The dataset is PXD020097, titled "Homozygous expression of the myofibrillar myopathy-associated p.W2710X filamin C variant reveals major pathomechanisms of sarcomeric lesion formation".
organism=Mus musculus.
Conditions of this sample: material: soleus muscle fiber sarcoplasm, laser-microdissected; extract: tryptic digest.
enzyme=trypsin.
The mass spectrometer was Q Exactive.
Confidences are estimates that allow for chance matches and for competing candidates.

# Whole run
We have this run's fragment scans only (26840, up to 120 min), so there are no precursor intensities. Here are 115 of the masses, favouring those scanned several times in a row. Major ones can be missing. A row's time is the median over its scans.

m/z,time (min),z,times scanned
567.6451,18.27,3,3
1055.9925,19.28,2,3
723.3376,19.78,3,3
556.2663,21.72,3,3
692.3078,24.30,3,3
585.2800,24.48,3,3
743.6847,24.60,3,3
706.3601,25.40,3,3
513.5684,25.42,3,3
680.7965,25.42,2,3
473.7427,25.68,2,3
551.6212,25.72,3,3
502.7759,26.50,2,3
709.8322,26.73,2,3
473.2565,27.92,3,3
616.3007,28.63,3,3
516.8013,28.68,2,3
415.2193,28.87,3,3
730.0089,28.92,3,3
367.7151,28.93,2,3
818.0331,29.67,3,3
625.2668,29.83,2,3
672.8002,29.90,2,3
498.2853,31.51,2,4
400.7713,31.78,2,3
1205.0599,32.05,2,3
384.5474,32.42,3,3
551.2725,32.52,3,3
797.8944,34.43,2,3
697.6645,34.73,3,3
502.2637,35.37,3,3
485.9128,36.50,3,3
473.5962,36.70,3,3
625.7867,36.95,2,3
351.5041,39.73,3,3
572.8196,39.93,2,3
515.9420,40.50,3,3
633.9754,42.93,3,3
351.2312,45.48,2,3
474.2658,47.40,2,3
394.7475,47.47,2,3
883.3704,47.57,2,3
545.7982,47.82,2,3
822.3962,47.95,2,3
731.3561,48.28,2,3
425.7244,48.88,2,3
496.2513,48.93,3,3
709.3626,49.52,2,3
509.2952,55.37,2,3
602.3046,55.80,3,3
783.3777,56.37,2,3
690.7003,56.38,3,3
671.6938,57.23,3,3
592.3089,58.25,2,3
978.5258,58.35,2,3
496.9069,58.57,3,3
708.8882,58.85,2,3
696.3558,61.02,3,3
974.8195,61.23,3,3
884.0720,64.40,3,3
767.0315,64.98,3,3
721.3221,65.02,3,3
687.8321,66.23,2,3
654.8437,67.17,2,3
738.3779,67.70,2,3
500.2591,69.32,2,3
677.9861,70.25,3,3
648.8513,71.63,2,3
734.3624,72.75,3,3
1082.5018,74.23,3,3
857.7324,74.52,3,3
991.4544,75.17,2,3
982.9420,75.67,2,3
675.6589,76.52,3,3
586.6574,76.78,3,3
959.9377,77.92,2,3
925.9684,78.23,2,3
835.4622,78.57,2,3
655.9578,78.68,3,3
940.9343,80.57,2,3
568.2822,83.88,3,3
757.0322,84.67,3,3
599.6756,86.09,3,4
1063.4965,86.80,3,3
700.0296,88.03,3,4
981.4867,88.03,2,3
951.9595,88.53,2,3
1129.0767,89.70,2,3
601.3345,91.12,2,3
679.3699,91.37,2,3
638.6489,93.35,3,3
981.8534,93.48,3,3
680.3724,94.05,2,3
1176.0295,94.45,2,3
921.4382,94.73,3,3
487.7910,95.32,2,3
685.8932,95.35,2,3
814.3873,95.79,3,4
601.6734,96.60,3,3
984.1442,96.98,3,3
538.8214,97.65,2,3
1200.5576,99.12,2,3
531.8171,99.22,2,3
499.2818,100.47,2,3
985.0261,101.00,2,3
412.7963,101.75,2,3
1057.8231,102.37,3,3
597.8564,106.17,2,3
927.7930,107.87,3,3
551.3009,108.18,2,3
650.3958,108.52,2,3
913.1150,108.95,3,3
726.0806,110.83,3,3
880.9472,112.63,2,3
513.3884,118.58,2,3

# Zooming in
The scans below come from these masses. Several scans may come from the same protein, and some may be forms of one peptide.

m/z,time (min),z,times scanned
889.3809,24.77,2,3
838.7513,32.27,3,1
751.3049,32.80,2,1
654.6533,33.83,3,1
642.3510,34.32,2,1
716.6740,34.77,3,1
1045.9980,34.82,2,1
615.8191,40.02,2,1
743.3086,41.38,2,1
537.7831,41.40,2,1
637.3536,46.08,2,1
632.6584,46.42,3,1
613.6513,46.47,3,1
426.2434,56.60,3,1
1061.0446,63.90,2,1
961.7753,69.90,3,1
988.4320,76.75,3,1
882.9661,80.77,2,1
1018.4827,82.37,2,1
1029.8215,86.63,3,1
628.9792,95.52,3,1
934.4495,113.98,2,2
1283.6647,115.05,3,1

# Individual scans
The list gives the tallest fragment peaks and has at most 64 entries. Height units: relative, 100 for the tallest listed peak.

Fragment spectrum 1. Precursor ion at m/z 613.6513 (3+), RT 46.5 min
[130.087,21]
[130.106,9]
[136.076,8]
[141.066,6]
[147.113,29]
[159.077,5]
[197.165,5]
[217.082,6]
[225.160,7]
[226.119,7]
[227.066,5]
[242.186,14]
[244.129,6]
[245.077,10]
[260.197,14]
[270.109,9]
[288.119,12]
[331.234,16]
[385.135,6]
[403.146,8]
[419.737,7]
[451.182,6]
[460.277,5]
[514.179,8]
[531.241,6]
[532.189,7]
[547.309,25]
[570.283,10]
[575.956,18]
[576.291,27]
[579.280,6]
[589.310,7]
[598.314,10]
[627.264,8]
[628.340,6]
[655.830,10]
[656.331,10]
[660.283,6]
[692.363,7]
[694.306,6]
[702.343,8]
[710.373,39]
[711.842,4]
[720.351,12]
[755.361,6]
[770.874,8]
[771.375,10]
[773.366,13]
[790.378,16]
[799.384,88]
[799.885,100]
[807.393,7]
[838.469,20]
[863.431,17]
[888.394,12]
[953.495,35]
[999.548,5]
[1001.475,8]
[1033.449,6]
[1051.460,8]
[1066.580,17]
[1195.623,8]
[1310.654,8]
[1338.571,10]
Rank 1: LKGTEDELDKYSEALK
Est. probability: 0.99
From: Tropomyosin alpha-1 chain (Tpm1, P58771) (or a close relative)
Interpreted peaks:
ion	m/z
y1	147.113
y2	260.197
y3	331.234
y4	460.277
y5	547.309
y6	710.373
y7	838.469
y7++	419.737
y8	953.495
y9	1066.580
y10	1195.623
y10++	598.314
y11	1310.654
y11++	655.830
y12++	720.351
y13++	770.874
y14++	799.384
y15++	863.431
y15+++	575.956
b2	242.186
b7	773.366
b9	1001.475
b14++	790.378
y1-NH3	130.087
y6-H2O	692.363
y10-H2O++	589.310
y12-NH3++	711.842
b2-NH3	225.160
b7-H2O	755.361
internal-GT-H2O	141.066
internal-GT	159.077
internal-SE	217.082
internal-ED-H2O	227.066
internal-DK	244.129
internal-ED	245.077
internal-GTE-H2O	270.109
internal-GTE	288.119
internal-GTED	403.146
internal-YSEA	451.182
imm Y	136.076
y15+++ isotope	576.291
y11++ isotope	656.331
y13++ isotope	771.375
y14++ isotope	799.885

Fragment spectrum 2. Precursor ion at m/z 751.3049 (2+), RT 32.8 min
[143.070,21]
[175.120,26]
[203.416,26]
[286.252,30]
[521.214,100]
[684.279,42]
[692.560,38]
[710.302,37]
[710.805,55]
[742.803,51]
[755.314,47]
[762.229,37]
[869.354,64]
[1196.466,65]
Rank 1: QLEDM[+15.9949]NAYC[+57.0215]GER
Est. probability: 0.90
From: Myosin-binding protein C, slow-type (Mybpc1, Q6P6L5)
Interpreted peaks:
ion	m/z
y1	175.120
y4	521.214
y5	684.279
y6	755.314
y7	869.354
y10-CH4SO	1196.466
p-NH3++	742.803

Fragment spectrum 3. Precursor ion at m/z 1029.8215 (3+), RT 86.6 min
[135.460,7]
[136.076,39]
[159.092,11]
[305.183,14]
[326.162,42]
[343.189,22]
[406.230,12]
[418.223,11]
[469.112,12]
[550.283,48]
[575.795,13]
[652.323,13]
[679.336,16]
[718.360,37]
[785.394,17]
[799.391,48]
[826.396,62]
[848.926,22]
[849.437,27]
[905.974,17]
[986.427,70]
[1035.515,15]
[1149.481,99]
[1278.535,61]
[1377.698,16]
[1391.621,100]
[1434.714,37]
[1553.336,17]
Rank 1: WRPPDQIGAAGLDGYVLEYC[+57.0215]FEGSTSAK
Est. probability: 0.99
From: a variant or close relative of Myosin-binding protein C, slow-type (Mybpc1, Q6P6L5)
Interpreted peaks:
ion	m/z
y3	305.183
y4	406.230
y6	550.283
y8	826.396
y9	986.427
y10	1149.481
y11	1278.535
y12	1391.621
b2	343.189
b5	652.323
b13	1377.698
b14	1434.714
b15++	799.391
b16++	848.926
b2-NH3	326.162
imm Y	136.076
imm W	159.092

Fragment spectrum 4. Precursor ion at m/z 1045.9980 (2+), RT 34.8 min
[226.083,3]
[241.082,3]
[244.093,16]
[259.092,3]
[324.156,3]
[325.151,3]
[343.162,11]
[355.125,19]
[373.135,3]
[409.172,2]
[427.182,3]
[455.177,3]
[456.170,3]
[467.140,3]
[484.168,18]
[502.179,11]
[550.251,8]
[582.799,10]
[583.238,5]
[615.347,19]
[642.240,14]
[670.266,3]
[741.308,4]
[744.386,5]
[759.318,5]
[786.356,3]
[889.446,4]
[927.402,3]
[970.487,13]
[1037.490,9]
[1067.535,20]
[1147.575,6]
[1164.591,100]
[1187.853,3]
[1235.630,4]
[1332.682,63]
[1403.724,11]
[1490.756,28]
Rank 1: EENEVSAPAPPPEEPNKEK
Est. probability: 0.99
From: Myosin-binding protein C, slow-type (Mybpc1, Q6P6L5)
Interpreted peaks:
ion	m/z
y5	615.347
y6	744.386
y8	970.487
y9	1067.535
y10	1164.591
y10++	582.799
y11	1235.630
y12	1332.682
y13	1403.724
y14	1490.756
b2	259.092
b3	373.135
b4	502.179
b7	759.318
b9	927.402
y10-NH3	1147.575
b2-H2O	241.082
b3-H2O	355.125
b4-H2O	484.168
b5-H2O	583.238
b6-H2O	670.266
b7-H2O	741.308
p-NH3++	1037.490
internal-EN-H2O	226.083
internal-EN	244.093
internal-PPE	324.156
internal-NEV-H2O	325.151
internal-NEV	343.162
internal-PPPEE	550.251

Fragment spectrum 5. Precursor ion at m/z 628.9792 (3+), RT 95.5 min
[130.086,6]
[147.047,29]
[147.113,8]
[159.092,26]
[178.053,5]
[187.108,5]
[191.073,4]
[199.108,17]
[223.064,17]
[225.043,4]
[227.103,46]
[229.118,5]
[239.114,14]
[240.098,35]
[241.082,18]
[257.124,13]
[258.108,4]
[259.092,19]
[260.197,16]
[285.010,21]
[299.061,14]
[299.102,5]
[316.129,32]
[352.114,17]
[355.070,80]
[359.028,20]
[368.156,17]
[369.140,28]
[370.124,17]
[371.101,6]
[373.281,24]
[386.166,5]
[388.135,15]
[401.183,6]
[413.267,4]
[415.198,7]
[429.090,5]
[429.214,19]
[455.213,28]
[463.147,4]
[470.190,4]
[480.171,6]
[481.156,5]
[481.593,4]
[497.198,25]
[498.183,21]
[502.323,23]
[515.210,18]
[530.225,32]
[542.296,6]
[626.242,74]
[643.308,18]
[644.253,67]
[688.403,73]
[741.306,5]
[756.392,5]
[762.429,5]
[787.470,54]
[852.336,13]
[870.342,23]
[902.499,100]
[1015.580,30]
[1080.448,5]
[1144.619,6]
Rank 1: QQEEEPEIDVWELLK
Est. probability: 0.99
From: Myosin-binding protein C, slow-type (Mybpc1, Q6P6L5)
Interpreted peaks:
ion	m/z
y1	147.113
y2	260.197
y3	373.281
y4	502.323
y5	688.403
y6	787.470
y7	902.499
y8	1015.580
y9	1144.619
b2	257.124
b3	386.166
b4	515.210
b5	644.253
b6	741.306
b7	870.342
y1-NH3	130.086
b2-H2O	239.114
b2-NH3	240.098
b3-H2O	368.156
b3-NH3	369.140
b4-H2O	497.198
b4-NH3	498.183
b5-H2O	626.242
b7-H2O	852.336
b9-H2O	1080.448
internal-EP-CO	199.108
internal-EP	227.103
internal-ID	229.118
internal-EE-H2O	241.082
internal-QE	258.108
internal-EE	259.092
internal-WE	316.129
internal-EEE-H2O	370.124
internal-EEE	388.135
internal-DVW	401.183
internal-VWE	415.198
internal-WEL	429.214
internal-PEID	455.213
internal-DVWE	530.225
internal-WELL	542.296
imm W	159.092

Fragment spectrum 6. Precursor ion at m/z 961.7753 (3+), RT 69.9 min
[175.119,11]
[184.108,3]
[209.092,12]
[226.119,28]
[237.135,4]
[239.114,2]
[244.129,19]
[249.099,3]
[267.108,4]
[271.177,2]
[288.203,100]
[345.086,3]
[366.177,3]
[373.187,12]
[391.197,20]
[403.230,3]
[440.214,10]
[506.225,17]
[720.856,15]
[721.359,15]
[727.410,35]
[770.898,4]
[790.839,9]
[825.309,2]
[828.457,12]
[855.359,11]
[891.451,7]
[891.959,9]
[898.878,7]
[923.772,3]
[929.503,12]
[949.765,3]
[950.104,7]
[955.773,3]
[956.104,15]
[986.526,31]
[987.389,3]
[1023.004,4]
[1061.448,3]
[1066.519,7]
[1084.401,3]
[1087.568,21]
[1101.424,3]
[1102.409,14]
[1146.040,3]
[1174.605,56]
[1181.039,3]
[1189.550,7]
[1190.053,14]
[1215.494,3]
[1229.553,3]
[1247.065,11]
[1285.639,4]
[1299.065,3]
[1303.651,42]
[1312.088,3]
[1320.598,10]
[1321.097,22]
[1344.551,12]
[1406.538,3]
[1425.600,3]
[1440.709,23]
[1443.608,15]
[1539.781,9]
Rank 1: DKFDSC[+57.0215]SFDLEVHESTGTTPNIDIR
Est. probability: 0.99
From: Myosin-binding protein C, slow-type (Mybpc1, Q6P6L5)
Interpreted peaks:
ion	m/z
y1	175.119
y2	288.203
y3	403.230
y6	727.410
y7	828.457
y8	929.503
y9	986.526
y10	1087.568
y11	1174.605
y12	1303.651
y13	1440.709
y13++	720.856
y14	1539.781
y16++	891.451
y20++	1146.040
y21++	1189.550
y22++	1247.065
y23++	1320.598
b2	244.129
b3	391.197
b4	506.225
b8	987.389
b9	1102.409
b10	1215.494
b11	1344.551
b12	1443.608
b13++	790.839
b14++	855.359
b15++	898.878
y2-NH3	271.177
y12-H2O	1285.639
y21-NH3++	1181.039
y23-NH3++	1312.088
b2-H2O	226.119
b3-H2O	373.187
b9-H2O	1084.401
b12-H2O	1425.600
p-H2O+++	955.773
p-NH3+++	956.104
internal-VH	237.135
internal-HE-CO	239.114
internal-HE-H2O	249.099
internal-HE	267.108
internal-EVH	366.177
internal-PNID	440.214
y13++ isotope	721.359
y16++ isotope	891.959
y21++ isotope	1190.053
y23++ isotope	1321.097

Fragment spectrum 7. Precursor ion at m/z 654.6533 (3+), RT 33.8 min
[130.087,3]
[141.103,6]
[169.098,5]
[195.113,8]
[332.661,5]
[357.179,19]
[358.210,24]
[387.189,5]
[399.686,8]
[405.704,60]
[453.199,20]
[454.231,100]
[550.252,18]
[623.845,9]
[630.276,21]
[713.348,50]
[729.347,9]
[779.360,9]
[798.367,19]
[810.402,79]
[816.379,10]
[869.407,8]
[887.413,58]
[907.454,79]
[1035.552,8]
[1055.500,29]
Rank 1: KEENEVSAPAPPPEEPNK
Est. probability: 0.99
From: Myosin-binding protein C, slow-type (Mybpc1, Q6P6L5)
Interpreted peaks:
ion	m/z
y3	358.210
y6	713.348
y6++	357.179
y7	810.402
y7++	405.704
y8	907.454
y8++	454.231
b3	387.189
b5	630.276
b6	729.347
b7	816.379
b8	887.413
b10	1055.500
y1-NH3	130.087
b7-H2O	798.367
b7-H2O++	399.686
b8-H2O	869.407
internal-AP-CO	141.103
internal-AP	169.098
internal-PP	195.113
internal-PPEE	453.199
internal-PPPEE	550.252

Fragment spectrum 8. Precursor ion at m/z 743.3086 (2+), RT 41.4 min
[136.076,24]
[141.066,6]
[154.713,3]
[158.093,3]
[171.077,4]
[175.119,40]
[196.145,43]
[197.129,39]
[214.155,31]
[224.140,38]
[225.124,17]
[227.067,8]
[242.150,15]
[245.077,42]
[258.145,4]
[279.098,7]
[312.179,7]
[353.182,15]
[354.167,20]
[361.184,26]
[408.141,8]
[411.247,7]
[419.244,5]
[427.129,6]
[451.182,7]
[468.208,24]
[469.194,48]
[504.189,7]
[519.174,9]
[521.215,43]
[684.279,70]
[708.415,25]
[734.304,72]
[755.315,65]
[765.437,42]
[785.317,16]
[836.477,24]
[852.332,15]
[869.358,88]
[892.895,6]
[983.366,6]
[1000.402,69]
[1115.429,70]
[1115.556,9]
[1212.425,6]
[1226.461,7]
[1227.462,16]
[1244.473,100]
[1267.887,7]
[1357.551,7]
Relative to scan 2, this peptide measures about 15.99 Da lighter. Recurring here: scan 2's y1, y4, y5, y6 and y7.
Rank 1: QLEDMNAYC[+57.0215]GER
Est. probability: 0.99
From: Myosin-binding protein C, slow-type (Mybpc1, Q6P6L5)
Interpreted peaks:
ion	m/z
y1	175.119
y3	361.184
y4	521.215
y5	684.279
y6	755.315
y7	869.358
y8	1000.402
y9	1115.429
y10	1244.473
y11	1357.551
b2	242.150
y1-NH3	158.093
y4-NH3	504.189
y7-NH3	852.332
y8-NH3	983.366
y10-H2O	1226.461
b2-H2O	224.140
b2-NH3	225.124
b3-H2O	353.182
b3-NH3	354.167
b4-H2O	468.208
b4-NH3	469.194
b7-NH3	785.317
a2	214.155
p-H2O++	734.304
internal-ED-H2O	227.067
internal-ED	245.077
imm Y	136.076

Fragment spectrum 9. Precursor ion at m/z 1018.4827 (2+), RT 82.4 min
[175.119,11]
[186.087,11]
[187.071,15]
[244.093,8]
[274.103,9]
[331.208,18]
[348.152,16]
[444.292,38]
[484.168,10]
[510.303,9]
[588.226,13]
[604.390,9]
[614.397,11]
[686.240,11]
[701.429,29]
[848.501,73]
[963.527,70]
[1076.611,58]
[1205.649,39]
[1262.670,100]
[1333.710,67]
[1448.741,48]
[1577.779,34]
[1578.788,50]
Rank 1: SGEGQEDAGELDFSGLLK[+27.9949]R
Est. probability: 0.90
From: Myosin-binding protein C, slow-type (Mybpc1, Q6P6L5)
Interpreted peaks:
ion	m/z
y1	175.119
y2	331.208
y3	444.292
y5	614.397
y6	701.429
y7	848.501
y8	963.527
y9	1076.611
y10	1205.649
y11	1262.670
y12	1333.710
y13	1448.741
y14	1577.779
b3	274.103
b6	588.226
internal-GQ	186.087
internal-GE	187.071
internal-GEG	244.093
y14 isotope	1578.788

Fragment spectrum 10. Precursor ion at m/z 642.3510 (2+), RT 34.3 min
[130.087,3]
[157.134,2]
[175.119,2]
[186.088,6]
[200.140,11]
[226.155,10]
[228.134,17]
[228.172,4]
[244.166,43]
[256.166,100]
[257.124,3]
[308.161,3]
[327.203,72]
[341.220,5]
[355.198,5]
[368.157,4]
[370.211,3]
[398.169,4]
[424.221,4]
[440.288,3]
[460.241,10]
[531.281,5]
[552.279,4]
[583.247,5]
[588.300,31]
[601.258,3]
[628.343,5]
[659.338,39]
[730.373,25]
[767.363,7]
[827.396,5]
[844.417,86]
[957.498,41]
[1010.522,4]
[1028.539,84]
Rank 1: VK[+27.9949]AINAAGASEPK
Est. probability: 0.90
From: Myosin-binding protein C, slow-type (Mybpc1, Q6P6L5)
Interpreted peaks:
ion	m/z
y2	244.166
y4	460.241
y5	531.281
y6	588.300
y7	659.338
y8	730.373
y9	844.417
y10	957.498
y11	1028.539
b2	256.166
b3	327.203
b4	440.288
y1-NH3	130.087
y2-H2O	226.155
y3-H2O	355.198
y9-NH3	827.396
y11-H2O	1010.522
a2	228.172
internal-NA	186.088
internal-K[+27.9949]A-CO	200.140
internal-K[+27.9949]A	228.134
internal-NAA	257.124
internal-K[+27.9949]AI	341.220
internal-AINA	370.211

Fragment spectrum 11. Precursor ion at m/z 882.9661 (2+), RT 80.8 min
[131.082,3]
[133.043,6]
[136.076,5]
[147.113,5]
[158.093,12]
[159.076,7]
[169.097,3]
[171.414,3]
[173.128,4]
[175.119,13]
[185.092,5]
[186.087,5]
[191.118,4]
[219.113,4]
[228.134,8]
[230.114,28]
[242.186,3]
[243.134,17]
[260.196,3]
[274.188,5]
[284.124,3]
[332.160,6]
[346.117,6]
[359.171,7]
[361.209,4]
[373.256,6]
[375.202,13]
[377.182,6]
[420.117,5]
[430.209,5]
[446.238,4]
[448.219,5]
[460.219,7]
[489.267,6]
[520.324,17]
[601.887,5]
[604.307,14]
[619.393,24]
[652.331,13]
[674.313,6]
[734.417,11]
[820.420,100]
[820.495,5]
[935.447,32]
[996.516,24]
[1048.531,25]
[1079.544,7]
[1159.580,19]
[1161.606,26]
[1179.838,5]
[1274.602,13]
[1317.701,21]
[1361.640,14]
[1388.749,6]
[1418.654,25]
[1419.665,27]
Rank 1: SAAFAK[+27.9949]ILDPAYQVDK
Est. probability: 0.90
From: Myosin-binding protein C, slow-type (Mybpc1, Q6P6L5)
Interpreted peaks:
ion	m/z
y1	147.113
y3	361.209
y4	489.267
y5	652.331
y7	820.420
y8	935.447
y9	1048.531
y10	1161.606
y11	1317.701
y12	1388.749
b2	159.076
b3	230.114
b4	377.182
b5	448.219
b6	604.307
b4-H2O	359.171
b5-H2O	430.209
a2	131.082
internal-PA	169.097
internal-AF-CO	191.118
internal-AF	219.113
internal-AK[+27.9949]	228.134
internal-DPA	284.124
internal-PAY	332.160
internal-FAK[+27.9949]	375.202
internal-AFAK[+27.9949]	446.238
internal-PAYQ	460.219
internal-PAYQVD	674.313
imm Y	136.076

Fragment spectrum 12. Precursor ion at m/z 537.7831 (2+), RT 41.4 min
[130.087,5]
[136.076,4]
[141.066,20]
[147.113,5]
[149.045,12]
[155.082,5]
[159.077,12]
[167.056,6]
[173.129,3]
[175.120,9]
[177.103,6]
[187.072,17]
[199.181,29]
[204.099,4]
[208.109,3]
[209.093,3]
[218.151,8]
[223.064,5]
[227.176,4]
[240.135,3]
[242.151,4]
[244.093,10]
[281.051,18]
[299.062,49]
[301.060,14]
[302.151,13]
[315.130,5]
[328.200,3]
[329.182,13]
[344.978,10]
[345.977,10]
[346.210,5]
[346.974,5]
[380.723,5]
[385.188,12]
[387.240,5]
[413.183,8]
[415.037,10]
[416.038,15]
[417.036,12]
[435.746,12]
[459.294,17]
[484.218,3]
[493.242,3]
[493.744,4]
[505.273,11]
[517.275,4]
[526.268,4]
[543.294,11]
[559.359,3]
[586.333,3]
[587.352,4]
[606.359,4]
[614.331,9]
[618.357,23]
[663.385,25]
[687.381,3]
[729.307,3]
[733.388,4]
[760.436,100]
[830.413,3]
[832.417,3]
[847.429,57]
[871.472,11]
Rank 1: ADQPGFLQAK
Est. probability: 0.99
From: Nebulin-related-anchoring protein (Nrap, Q80XB4)
Interpreted peaks:
ion	m/z
y1	147.113
y2	218.151
y3	346.210
y4	459.294
y5	606.359
y6	663.385
y7	760.436
y7++	380.723
b2	187.072
b3	315.130
y1-NH3	130.087
y3-H2O	328.200
y3-NH3	329.182
y8-NH3	871.472
a2	159.077
internal-PGF	302.151
internal-PGFLQ	543.294
internal-PGFLQA	614.331
Apparently also in the isolation window: LINDLTTQR (2+), giving y1 175.120, b2 227.176, y4 505.273, y5 618.357, y6 733.388, y7 847.429

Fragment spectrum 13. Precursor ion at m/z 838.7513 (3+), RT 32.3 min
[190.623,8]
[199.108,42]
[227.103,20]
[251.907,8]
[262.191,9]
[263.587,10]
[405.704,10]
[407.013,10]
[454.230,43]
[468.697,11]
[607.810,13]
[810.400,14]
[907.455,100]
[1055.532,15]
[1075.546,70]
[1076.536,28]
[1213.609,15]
Compared with scan 7, this peptide measures about 552.29 Da heavier. Shared peaks include scan 7's y7, y7++, y8 and y8++.
Rank 1: PEPTKKEENEVSAPAPPPEEPNK
Est. probability: 0.60
From: Myosin-binding protein C, slow-type (Mybpc1, Q6P6L5), if the peptide is right
Interpreted peaks:
ion	m/z
y7	810.400
y7++	405.704
y8	907.455
y8++	454.230
y10	1075.546
b2	227.103
a2	199.108

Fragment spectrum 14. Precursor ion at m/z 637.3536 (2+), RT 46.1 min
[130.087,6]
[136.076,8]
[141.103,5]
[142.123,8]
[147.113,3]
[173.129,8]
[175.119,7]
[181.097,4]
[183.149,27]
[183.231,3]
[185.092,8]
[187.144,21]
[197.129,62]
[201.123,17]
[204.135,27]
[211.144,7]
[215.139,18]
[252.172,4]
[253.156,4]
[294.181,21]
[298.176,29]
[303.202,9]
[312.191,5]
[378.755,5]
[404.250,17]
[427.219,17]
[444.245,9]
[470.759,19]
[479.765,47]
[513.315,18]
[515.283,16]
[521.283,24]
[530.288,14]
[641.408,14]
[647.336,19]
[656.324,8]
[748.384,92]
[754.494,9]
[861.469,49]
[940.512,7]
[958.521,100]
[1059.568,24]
Rank 1: no peptide assigned

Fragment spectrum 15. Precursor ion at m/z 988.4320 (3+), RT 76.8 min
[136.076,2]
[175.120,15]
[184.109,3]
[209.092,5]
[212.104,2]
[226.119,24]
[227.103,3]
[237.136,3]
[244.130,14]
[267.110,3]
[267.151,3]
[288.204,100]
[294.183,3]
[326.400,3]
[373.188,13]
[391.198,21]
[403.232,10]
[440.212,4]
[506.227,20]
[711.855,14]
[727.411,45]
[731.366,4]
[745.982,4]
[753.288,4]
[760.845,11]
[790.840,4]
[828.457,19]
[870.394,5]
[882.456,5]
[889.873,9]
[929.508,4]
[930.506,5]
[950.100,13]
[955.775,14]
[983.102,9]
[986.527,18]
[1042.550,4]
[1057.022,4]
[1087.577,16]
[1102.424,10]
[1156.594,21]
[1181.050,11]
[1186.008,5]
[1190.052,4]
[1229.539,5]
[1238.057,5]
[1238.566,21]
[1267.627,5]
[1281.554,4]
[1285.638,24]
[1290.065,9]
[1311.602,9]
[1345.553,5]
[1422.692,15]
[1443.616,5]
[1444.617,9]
Relative to scan 6, this peptide measures about 79.97 Da heavier. Recurring here: scan 6's y1, y2, y3, y6, y7, y8, y9 and y10. Moved by the same mass, divided by the ion's charge: scan 6's y13++ to 760.845, y20++ to 1186.008, y21++ to 1229.539.
Rank 1: DKFDSC[+57.0215]SFDLEVHES[+79.9663]TGTTPNIDIR
Est. probability: 0.98
From: Myosin-binding protein C, slow-type (Mybpc1, Q6P6L5)
Interpreted peaks:
ion	m/z
y1	175.120
y2	288.204
y3	403.232
y6	727.411
y7	828.457
y8	929.508
y9	986.527
y10	1087.577
y13++	760.845
y20++	1186.008
y21++	1229.539
b2	244.130
b3	391.198
b4	506.227
b6	753.288
b9	1102.424
b12	1443.616
b13++	790.840
y11-H3PO4	1156.594
y12-H3PO4	1285.638
y13-H3PO4	1422.692
y13-H3PO4++	711.855
y16-H3PO4++	882.456
y19-H3PO4++	1057.022
y22-H3PO4++	1238.057
y23-H3PO4++	1311.602
b2-H2O	226.119
b2-NH3	227.103
b3-H2O	373.188
b15-H3PO4++	889.873
p-H3PO4+++	955.775
internal-PN-CO	184.109
internal-PN	212.104
internal-VH	237.136
internal-HE	267.110
internal-PNID	440.212
b12 isotope	1444.617

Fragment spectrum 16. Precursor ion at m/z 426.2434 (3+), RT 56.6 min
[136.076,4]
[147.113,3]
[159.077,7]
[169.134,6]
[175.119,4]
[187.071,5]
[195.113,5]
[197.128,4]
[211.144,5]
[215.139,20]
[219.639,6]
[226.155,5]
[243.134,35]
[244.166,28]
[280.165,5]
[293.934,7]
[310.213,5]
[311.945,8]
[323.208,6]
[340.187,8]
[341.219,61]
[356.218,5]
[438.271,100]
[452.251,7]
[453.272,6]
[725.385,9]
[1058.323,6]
Rank 1: LEIPVTGEPPPK
Est. probability: 0.99
From: Myosin-binding protein C, slow-type (Mybpc1, Q6P6L5)
Interpreted peaks:
ion	m/z
y1	147.113
y2	244.166
y3	341.219
y4	438.271
y4++	219.639
y7	725.385
b2	243.134
b3	356.218
b4	453.272
y2-H2O	226.155
y3-H2O	323.208
y9-H2O++	452.251
a2	215.139
internal-TG	159.077
internal-PV-CO	169.134
internal-GE	187.071
internal-PP	195.113
internal-PV	197.128
internal-IP	211.144
internal-IPV	310.213
internal-EIP	340.187

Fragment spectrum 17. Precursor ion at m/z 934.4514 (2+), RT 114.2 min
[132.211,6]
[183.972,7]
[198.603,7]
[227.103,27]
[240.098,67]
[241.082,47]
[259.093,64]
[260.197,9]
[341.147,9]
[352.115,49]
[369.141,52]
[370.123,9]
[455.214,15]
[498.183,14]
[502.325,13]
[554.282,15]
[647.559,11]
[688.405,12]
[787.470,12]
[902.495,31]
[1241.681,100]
Compared with scan 5, the neutral mass is about 17.03 Da lighter. Shared peaks include that scan's y2, y4, y5, y6 and y7. Shifted by that mass: that scan's b2 to 240.098, b3 to 369.141, b4 to 498.183.
Rank 1: [-17.0265]-QQEEEPEIDVWELLK
Est. probability: 0.99
From: Myosin-binding protein C, slow-type (Mybpc1, Q6P6L5)
Interpreted peaks:
ion	m/z
y2	260.197
y4	502.325
y5	688.405
y6	787.470
y7	902.495
y10	1241.681
b2	240.098
b3	369.141
b4	498.183
b3-NH3	352.115
a3	341.147
internal-EP	227.103
internal-EE-H2O	241.082
internal-EE	259.093
internal-PEID	455.214
internal-PEIDV	554.282

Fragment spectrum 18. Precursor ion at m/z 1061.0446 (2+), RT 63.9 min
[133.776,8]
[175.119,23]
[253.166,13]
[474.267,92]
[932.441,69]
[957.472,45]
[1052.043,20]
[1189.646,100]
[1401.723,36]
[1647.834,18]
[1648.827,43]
Rank 1: IRAESYPDSSTLVIDVAER
Est. probability: 0.60
From: Myosin-binding protein C, slow-type (Mybpc1, Q6P6L5), if the peptide is right
Interpreted peaks:
ion	m/z
y1	175.119
y4	474.267
y11	1189.646
y13	1401.723
b8	932.441
b15	1647.834
b2-NH3	253.166
p-H2O++	1052.043

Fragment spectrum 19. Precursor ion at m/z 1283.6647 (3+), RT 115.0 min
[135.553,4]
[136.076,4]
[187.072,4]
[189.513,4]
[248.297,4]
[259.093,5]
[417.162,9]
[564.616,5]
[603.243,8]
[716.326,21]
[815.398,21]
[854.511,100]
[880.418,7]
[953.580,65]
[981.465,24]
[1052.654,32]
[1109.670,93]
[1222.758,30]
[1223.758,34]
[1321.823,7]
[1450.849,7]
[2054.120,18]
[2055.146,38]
Rank 1: TGEEWLVTVQDTEAHVPDVYEEVLGVVPITTLGPR
Est. probability: 0.90
From: Major vault protein (Mvp, Q9EQK5)
Interpreted peaks:
ion	m/z
y8	854.511
y9	953.580
y10	1052.654
y11	1109.670
y12	1222.758
y13	1321.823
y19	2054.120
b4	417.162
b5	603.243
b6	716.326
b7	815.398
internal-GE	187.072
internal-EE	259.093
imm Y	136.076
y12 isotope	1223.758

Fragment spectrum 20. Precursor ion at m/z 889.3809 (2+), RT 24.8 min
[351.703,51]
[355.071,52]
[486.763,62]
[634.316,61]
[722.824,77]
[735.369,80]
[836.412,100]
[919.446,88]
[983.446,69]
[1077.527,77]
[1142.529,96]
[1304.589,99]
Rank 1: ADSAEYSAM[+15.9949]TTGGQSSAK
Est. probability: 0.90
From: Myosin-binding protein C, slow-type (Mybpc1, Q6P6L5)
Interpreted peaks:
ion	m/z
y7	634.316
y8	735.369
y9	836.412
y10	983.446
y13	1304.589
y10-CH4SO	919.446

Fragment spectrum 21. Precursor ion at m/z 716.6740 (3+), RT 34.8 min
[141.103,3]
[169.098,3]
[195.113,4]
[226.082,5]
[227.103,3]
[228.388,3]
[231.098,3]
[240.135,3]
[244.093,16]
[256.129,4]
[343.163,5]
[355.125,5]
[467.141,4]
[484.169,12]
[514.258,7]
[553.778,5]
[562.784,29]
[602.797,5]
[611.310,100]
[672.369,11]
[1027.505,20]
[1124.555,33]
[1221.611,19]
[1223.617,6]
Rank 1: EENEVSAPAPPPEEPNK[+57.0215]EK
Est. probability: 0.20
Alternative assignments: EENEVSAPAPPPEEPNKE[+57.0215]K (prob. 0.15)
From: Myosin-binding protein C, slow-type (Mybpc1, Q6P6L5), if the peptide is right
Interpreted peaks for the first candidate:
ion	m/z
y5	672.369
y8	1027.505
y8++	514.258
y9	1124.555
y9++	562.784
y10	1221.611
y10++	611.310
y9-H2O++	553.778
y10-NH3++	602.797
b3-H2O	355.125
b4-H2O	484.169
a2	231.098
internal-AP-CO	141.103
internal-AP	169.098
internal-PP	195.113
internal-EN-H2O	226.082
internal-PE	227.103
internal-APA	240.135
internal-EN	244.093
internal-SAP	256.129
internal-NEV	343.163

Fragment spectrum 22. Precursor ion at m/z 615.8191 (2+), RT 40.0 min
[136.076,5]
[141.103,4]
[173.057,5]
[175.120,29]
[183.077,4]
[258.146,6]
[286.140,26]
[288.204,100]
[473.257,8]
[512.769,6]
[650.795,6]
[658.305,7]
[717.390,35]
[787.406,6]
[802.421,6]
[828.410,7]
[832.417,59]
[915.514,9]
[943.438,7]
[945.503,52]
Rank 1: DGIIDK[+57.0215]EDLR
Est. probability: 0.35
Alternative assignments: DGIIDKE[+57.0215]DLR (prob. 0.30); DGIIDKED[+57.0215]LR (prob. 0.05)
From: Myosin regulatory light chain 11 (Myl11, P97457), if the peptide is right
Interpreted peaks for the first candidate:
ion	m/z
y1	175.120
y2	288.204
y5	717.390
y6	832.417
y7	945.503
y7++	473.257
b2	173.057
b3	286.140
b7	828.410
b8	943.438
a3	258.146

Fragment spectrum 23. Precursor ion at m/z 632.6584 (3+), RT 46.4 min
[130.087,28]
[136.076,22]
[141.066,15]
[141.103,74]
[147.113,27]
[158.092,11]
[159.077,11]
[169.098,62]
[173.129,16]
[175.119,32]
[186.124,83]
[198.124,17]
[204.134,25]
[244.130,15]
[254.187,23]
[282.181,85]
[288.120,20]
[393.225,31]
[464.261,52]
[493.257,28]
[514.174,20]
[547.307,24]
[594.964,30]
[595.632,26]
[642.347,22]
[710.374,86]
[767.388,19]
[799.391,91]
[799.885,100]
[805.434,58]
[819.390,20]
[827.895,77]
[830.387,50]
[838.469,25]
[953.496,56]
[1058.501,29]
Rank 1: [+57.0215]-LKGTEDELDKYSEALK
Est. probability: 0.25
Alternative assignments: LKGTEDE[+57.0215]LDKYSEALK (prob. 0.15); LKGTE[+57.0215]DELDKYSEALK (prob. 0.15); LKGTED[+57.0215]ELDKYSEALK (prob. 0.10)
From: Tropomyosin alpha-1 chain (Tpm1, P58771) (or a close relative), if the peptide is right
Interpreted peaks for the first candidate:
ion	m/z
y1	147.113
y5	547.307
y6	710.374
y7	838.469
y8	953.496
y14++	799.391
b7	830.387
b9	1058.501
y1-NH3	130.087
b2-NH3	282.181
b2-H2O++	141.103
internal-GT-H2O	141.066
internal-GT	159.077
internal-KG	186.124
internal-DK	244.130
internal-GTE	288.120
imm Y	136.076
y14++ isotope	799.885

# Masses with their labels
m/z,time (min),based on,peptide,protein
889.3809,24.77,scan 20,ADSAEYSAM[+15.9949]TTGGQSSAK,Mybpc1
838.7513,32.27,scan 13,PEPTKKEENEVSAPAPPPEEPNK (uncertain),"Mybpc1, if the peptide is right"
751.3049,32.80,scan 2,QLEDM[+15.9949]NAYC[+57.0215]GER,Mybpc1
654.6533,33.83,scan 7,KEENEVSAPAPPPEEPNK,Mybpc1
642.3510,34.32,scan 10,VK[+27.9949]AINAAGASEPK,Mybpc1
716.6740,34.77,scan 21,EENEVSAPAPPPEEPNK[+57.0215]EK (only a guess),"Mybpc1, if the peptide is right"
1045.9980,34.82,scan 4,EENEVSAPAPPPEEPNKEK,Mybpc1
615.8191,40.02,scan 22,DGIIDK[+57.0215]EDLR (only a guess),"Myl11, if the peptide is right"
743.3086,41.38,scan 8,QLEDMNAYC[+57.0215]GER,Mybpc1
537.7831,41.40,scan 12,ADQPGFLQAK,Nrap
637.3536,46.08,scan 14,unlabelled,-
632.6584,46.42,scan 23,[+57.0215]-LKGTEDELDKYSEALK (only a guess),"Tpm1 (or a close relative), if the peptide is right"
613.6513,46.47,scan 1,LKGTEDELDKYSEALK,Tpm1 (or a close relative)
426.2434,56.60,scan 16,LEIPVTGEPPPK,Mybpc1
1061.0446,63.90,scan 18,IRAESYPDSSTLVIDVAER (uncertain),"Mybpc1, if the peptide is right"
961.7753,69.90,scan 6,DKFDSC[+57.0215]SFDLEVHESTGTTPNIDIR,Mybpc1
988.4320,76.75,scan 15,DKFDSC[+57.0215]SFDLEVHES[+79.9663]TGTTPNIDIR,Mybpc1
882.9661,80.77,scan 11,SAAFAK[+27.9949]ILDPAYQVDK,Mybpc1
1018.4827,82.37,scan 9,SGEGQEDAGELDFSGLLK[+27.9949]R,Mybpc1
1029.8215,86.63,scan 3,WRPPDQIGAAGLDGYVLEYC[+57.0215]FEGSTSAK,a variant or close relative of Mybpc1
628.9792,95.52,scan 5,QQEEEPEIDVWELLK,Mybpc1
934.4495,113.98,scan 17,[-17.0265]-QQEEEPEIDVWELLK,Mybpc1
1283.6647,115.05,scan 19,TGEEWLVTVQDTEAHVPDVYEEVLGVVPITTLGPR,Mvp

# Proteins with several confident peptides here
- Scans 2, 3, 4, 5, 6, 7, 8, 9, 10, 11, 15, 16, 17 and 20: 11 peptides of Myosin-binding protein C, slow-type (Mybpc1, Q6P6L5) or of its close relatives. Scans 13, 18 and 21 may belong here too.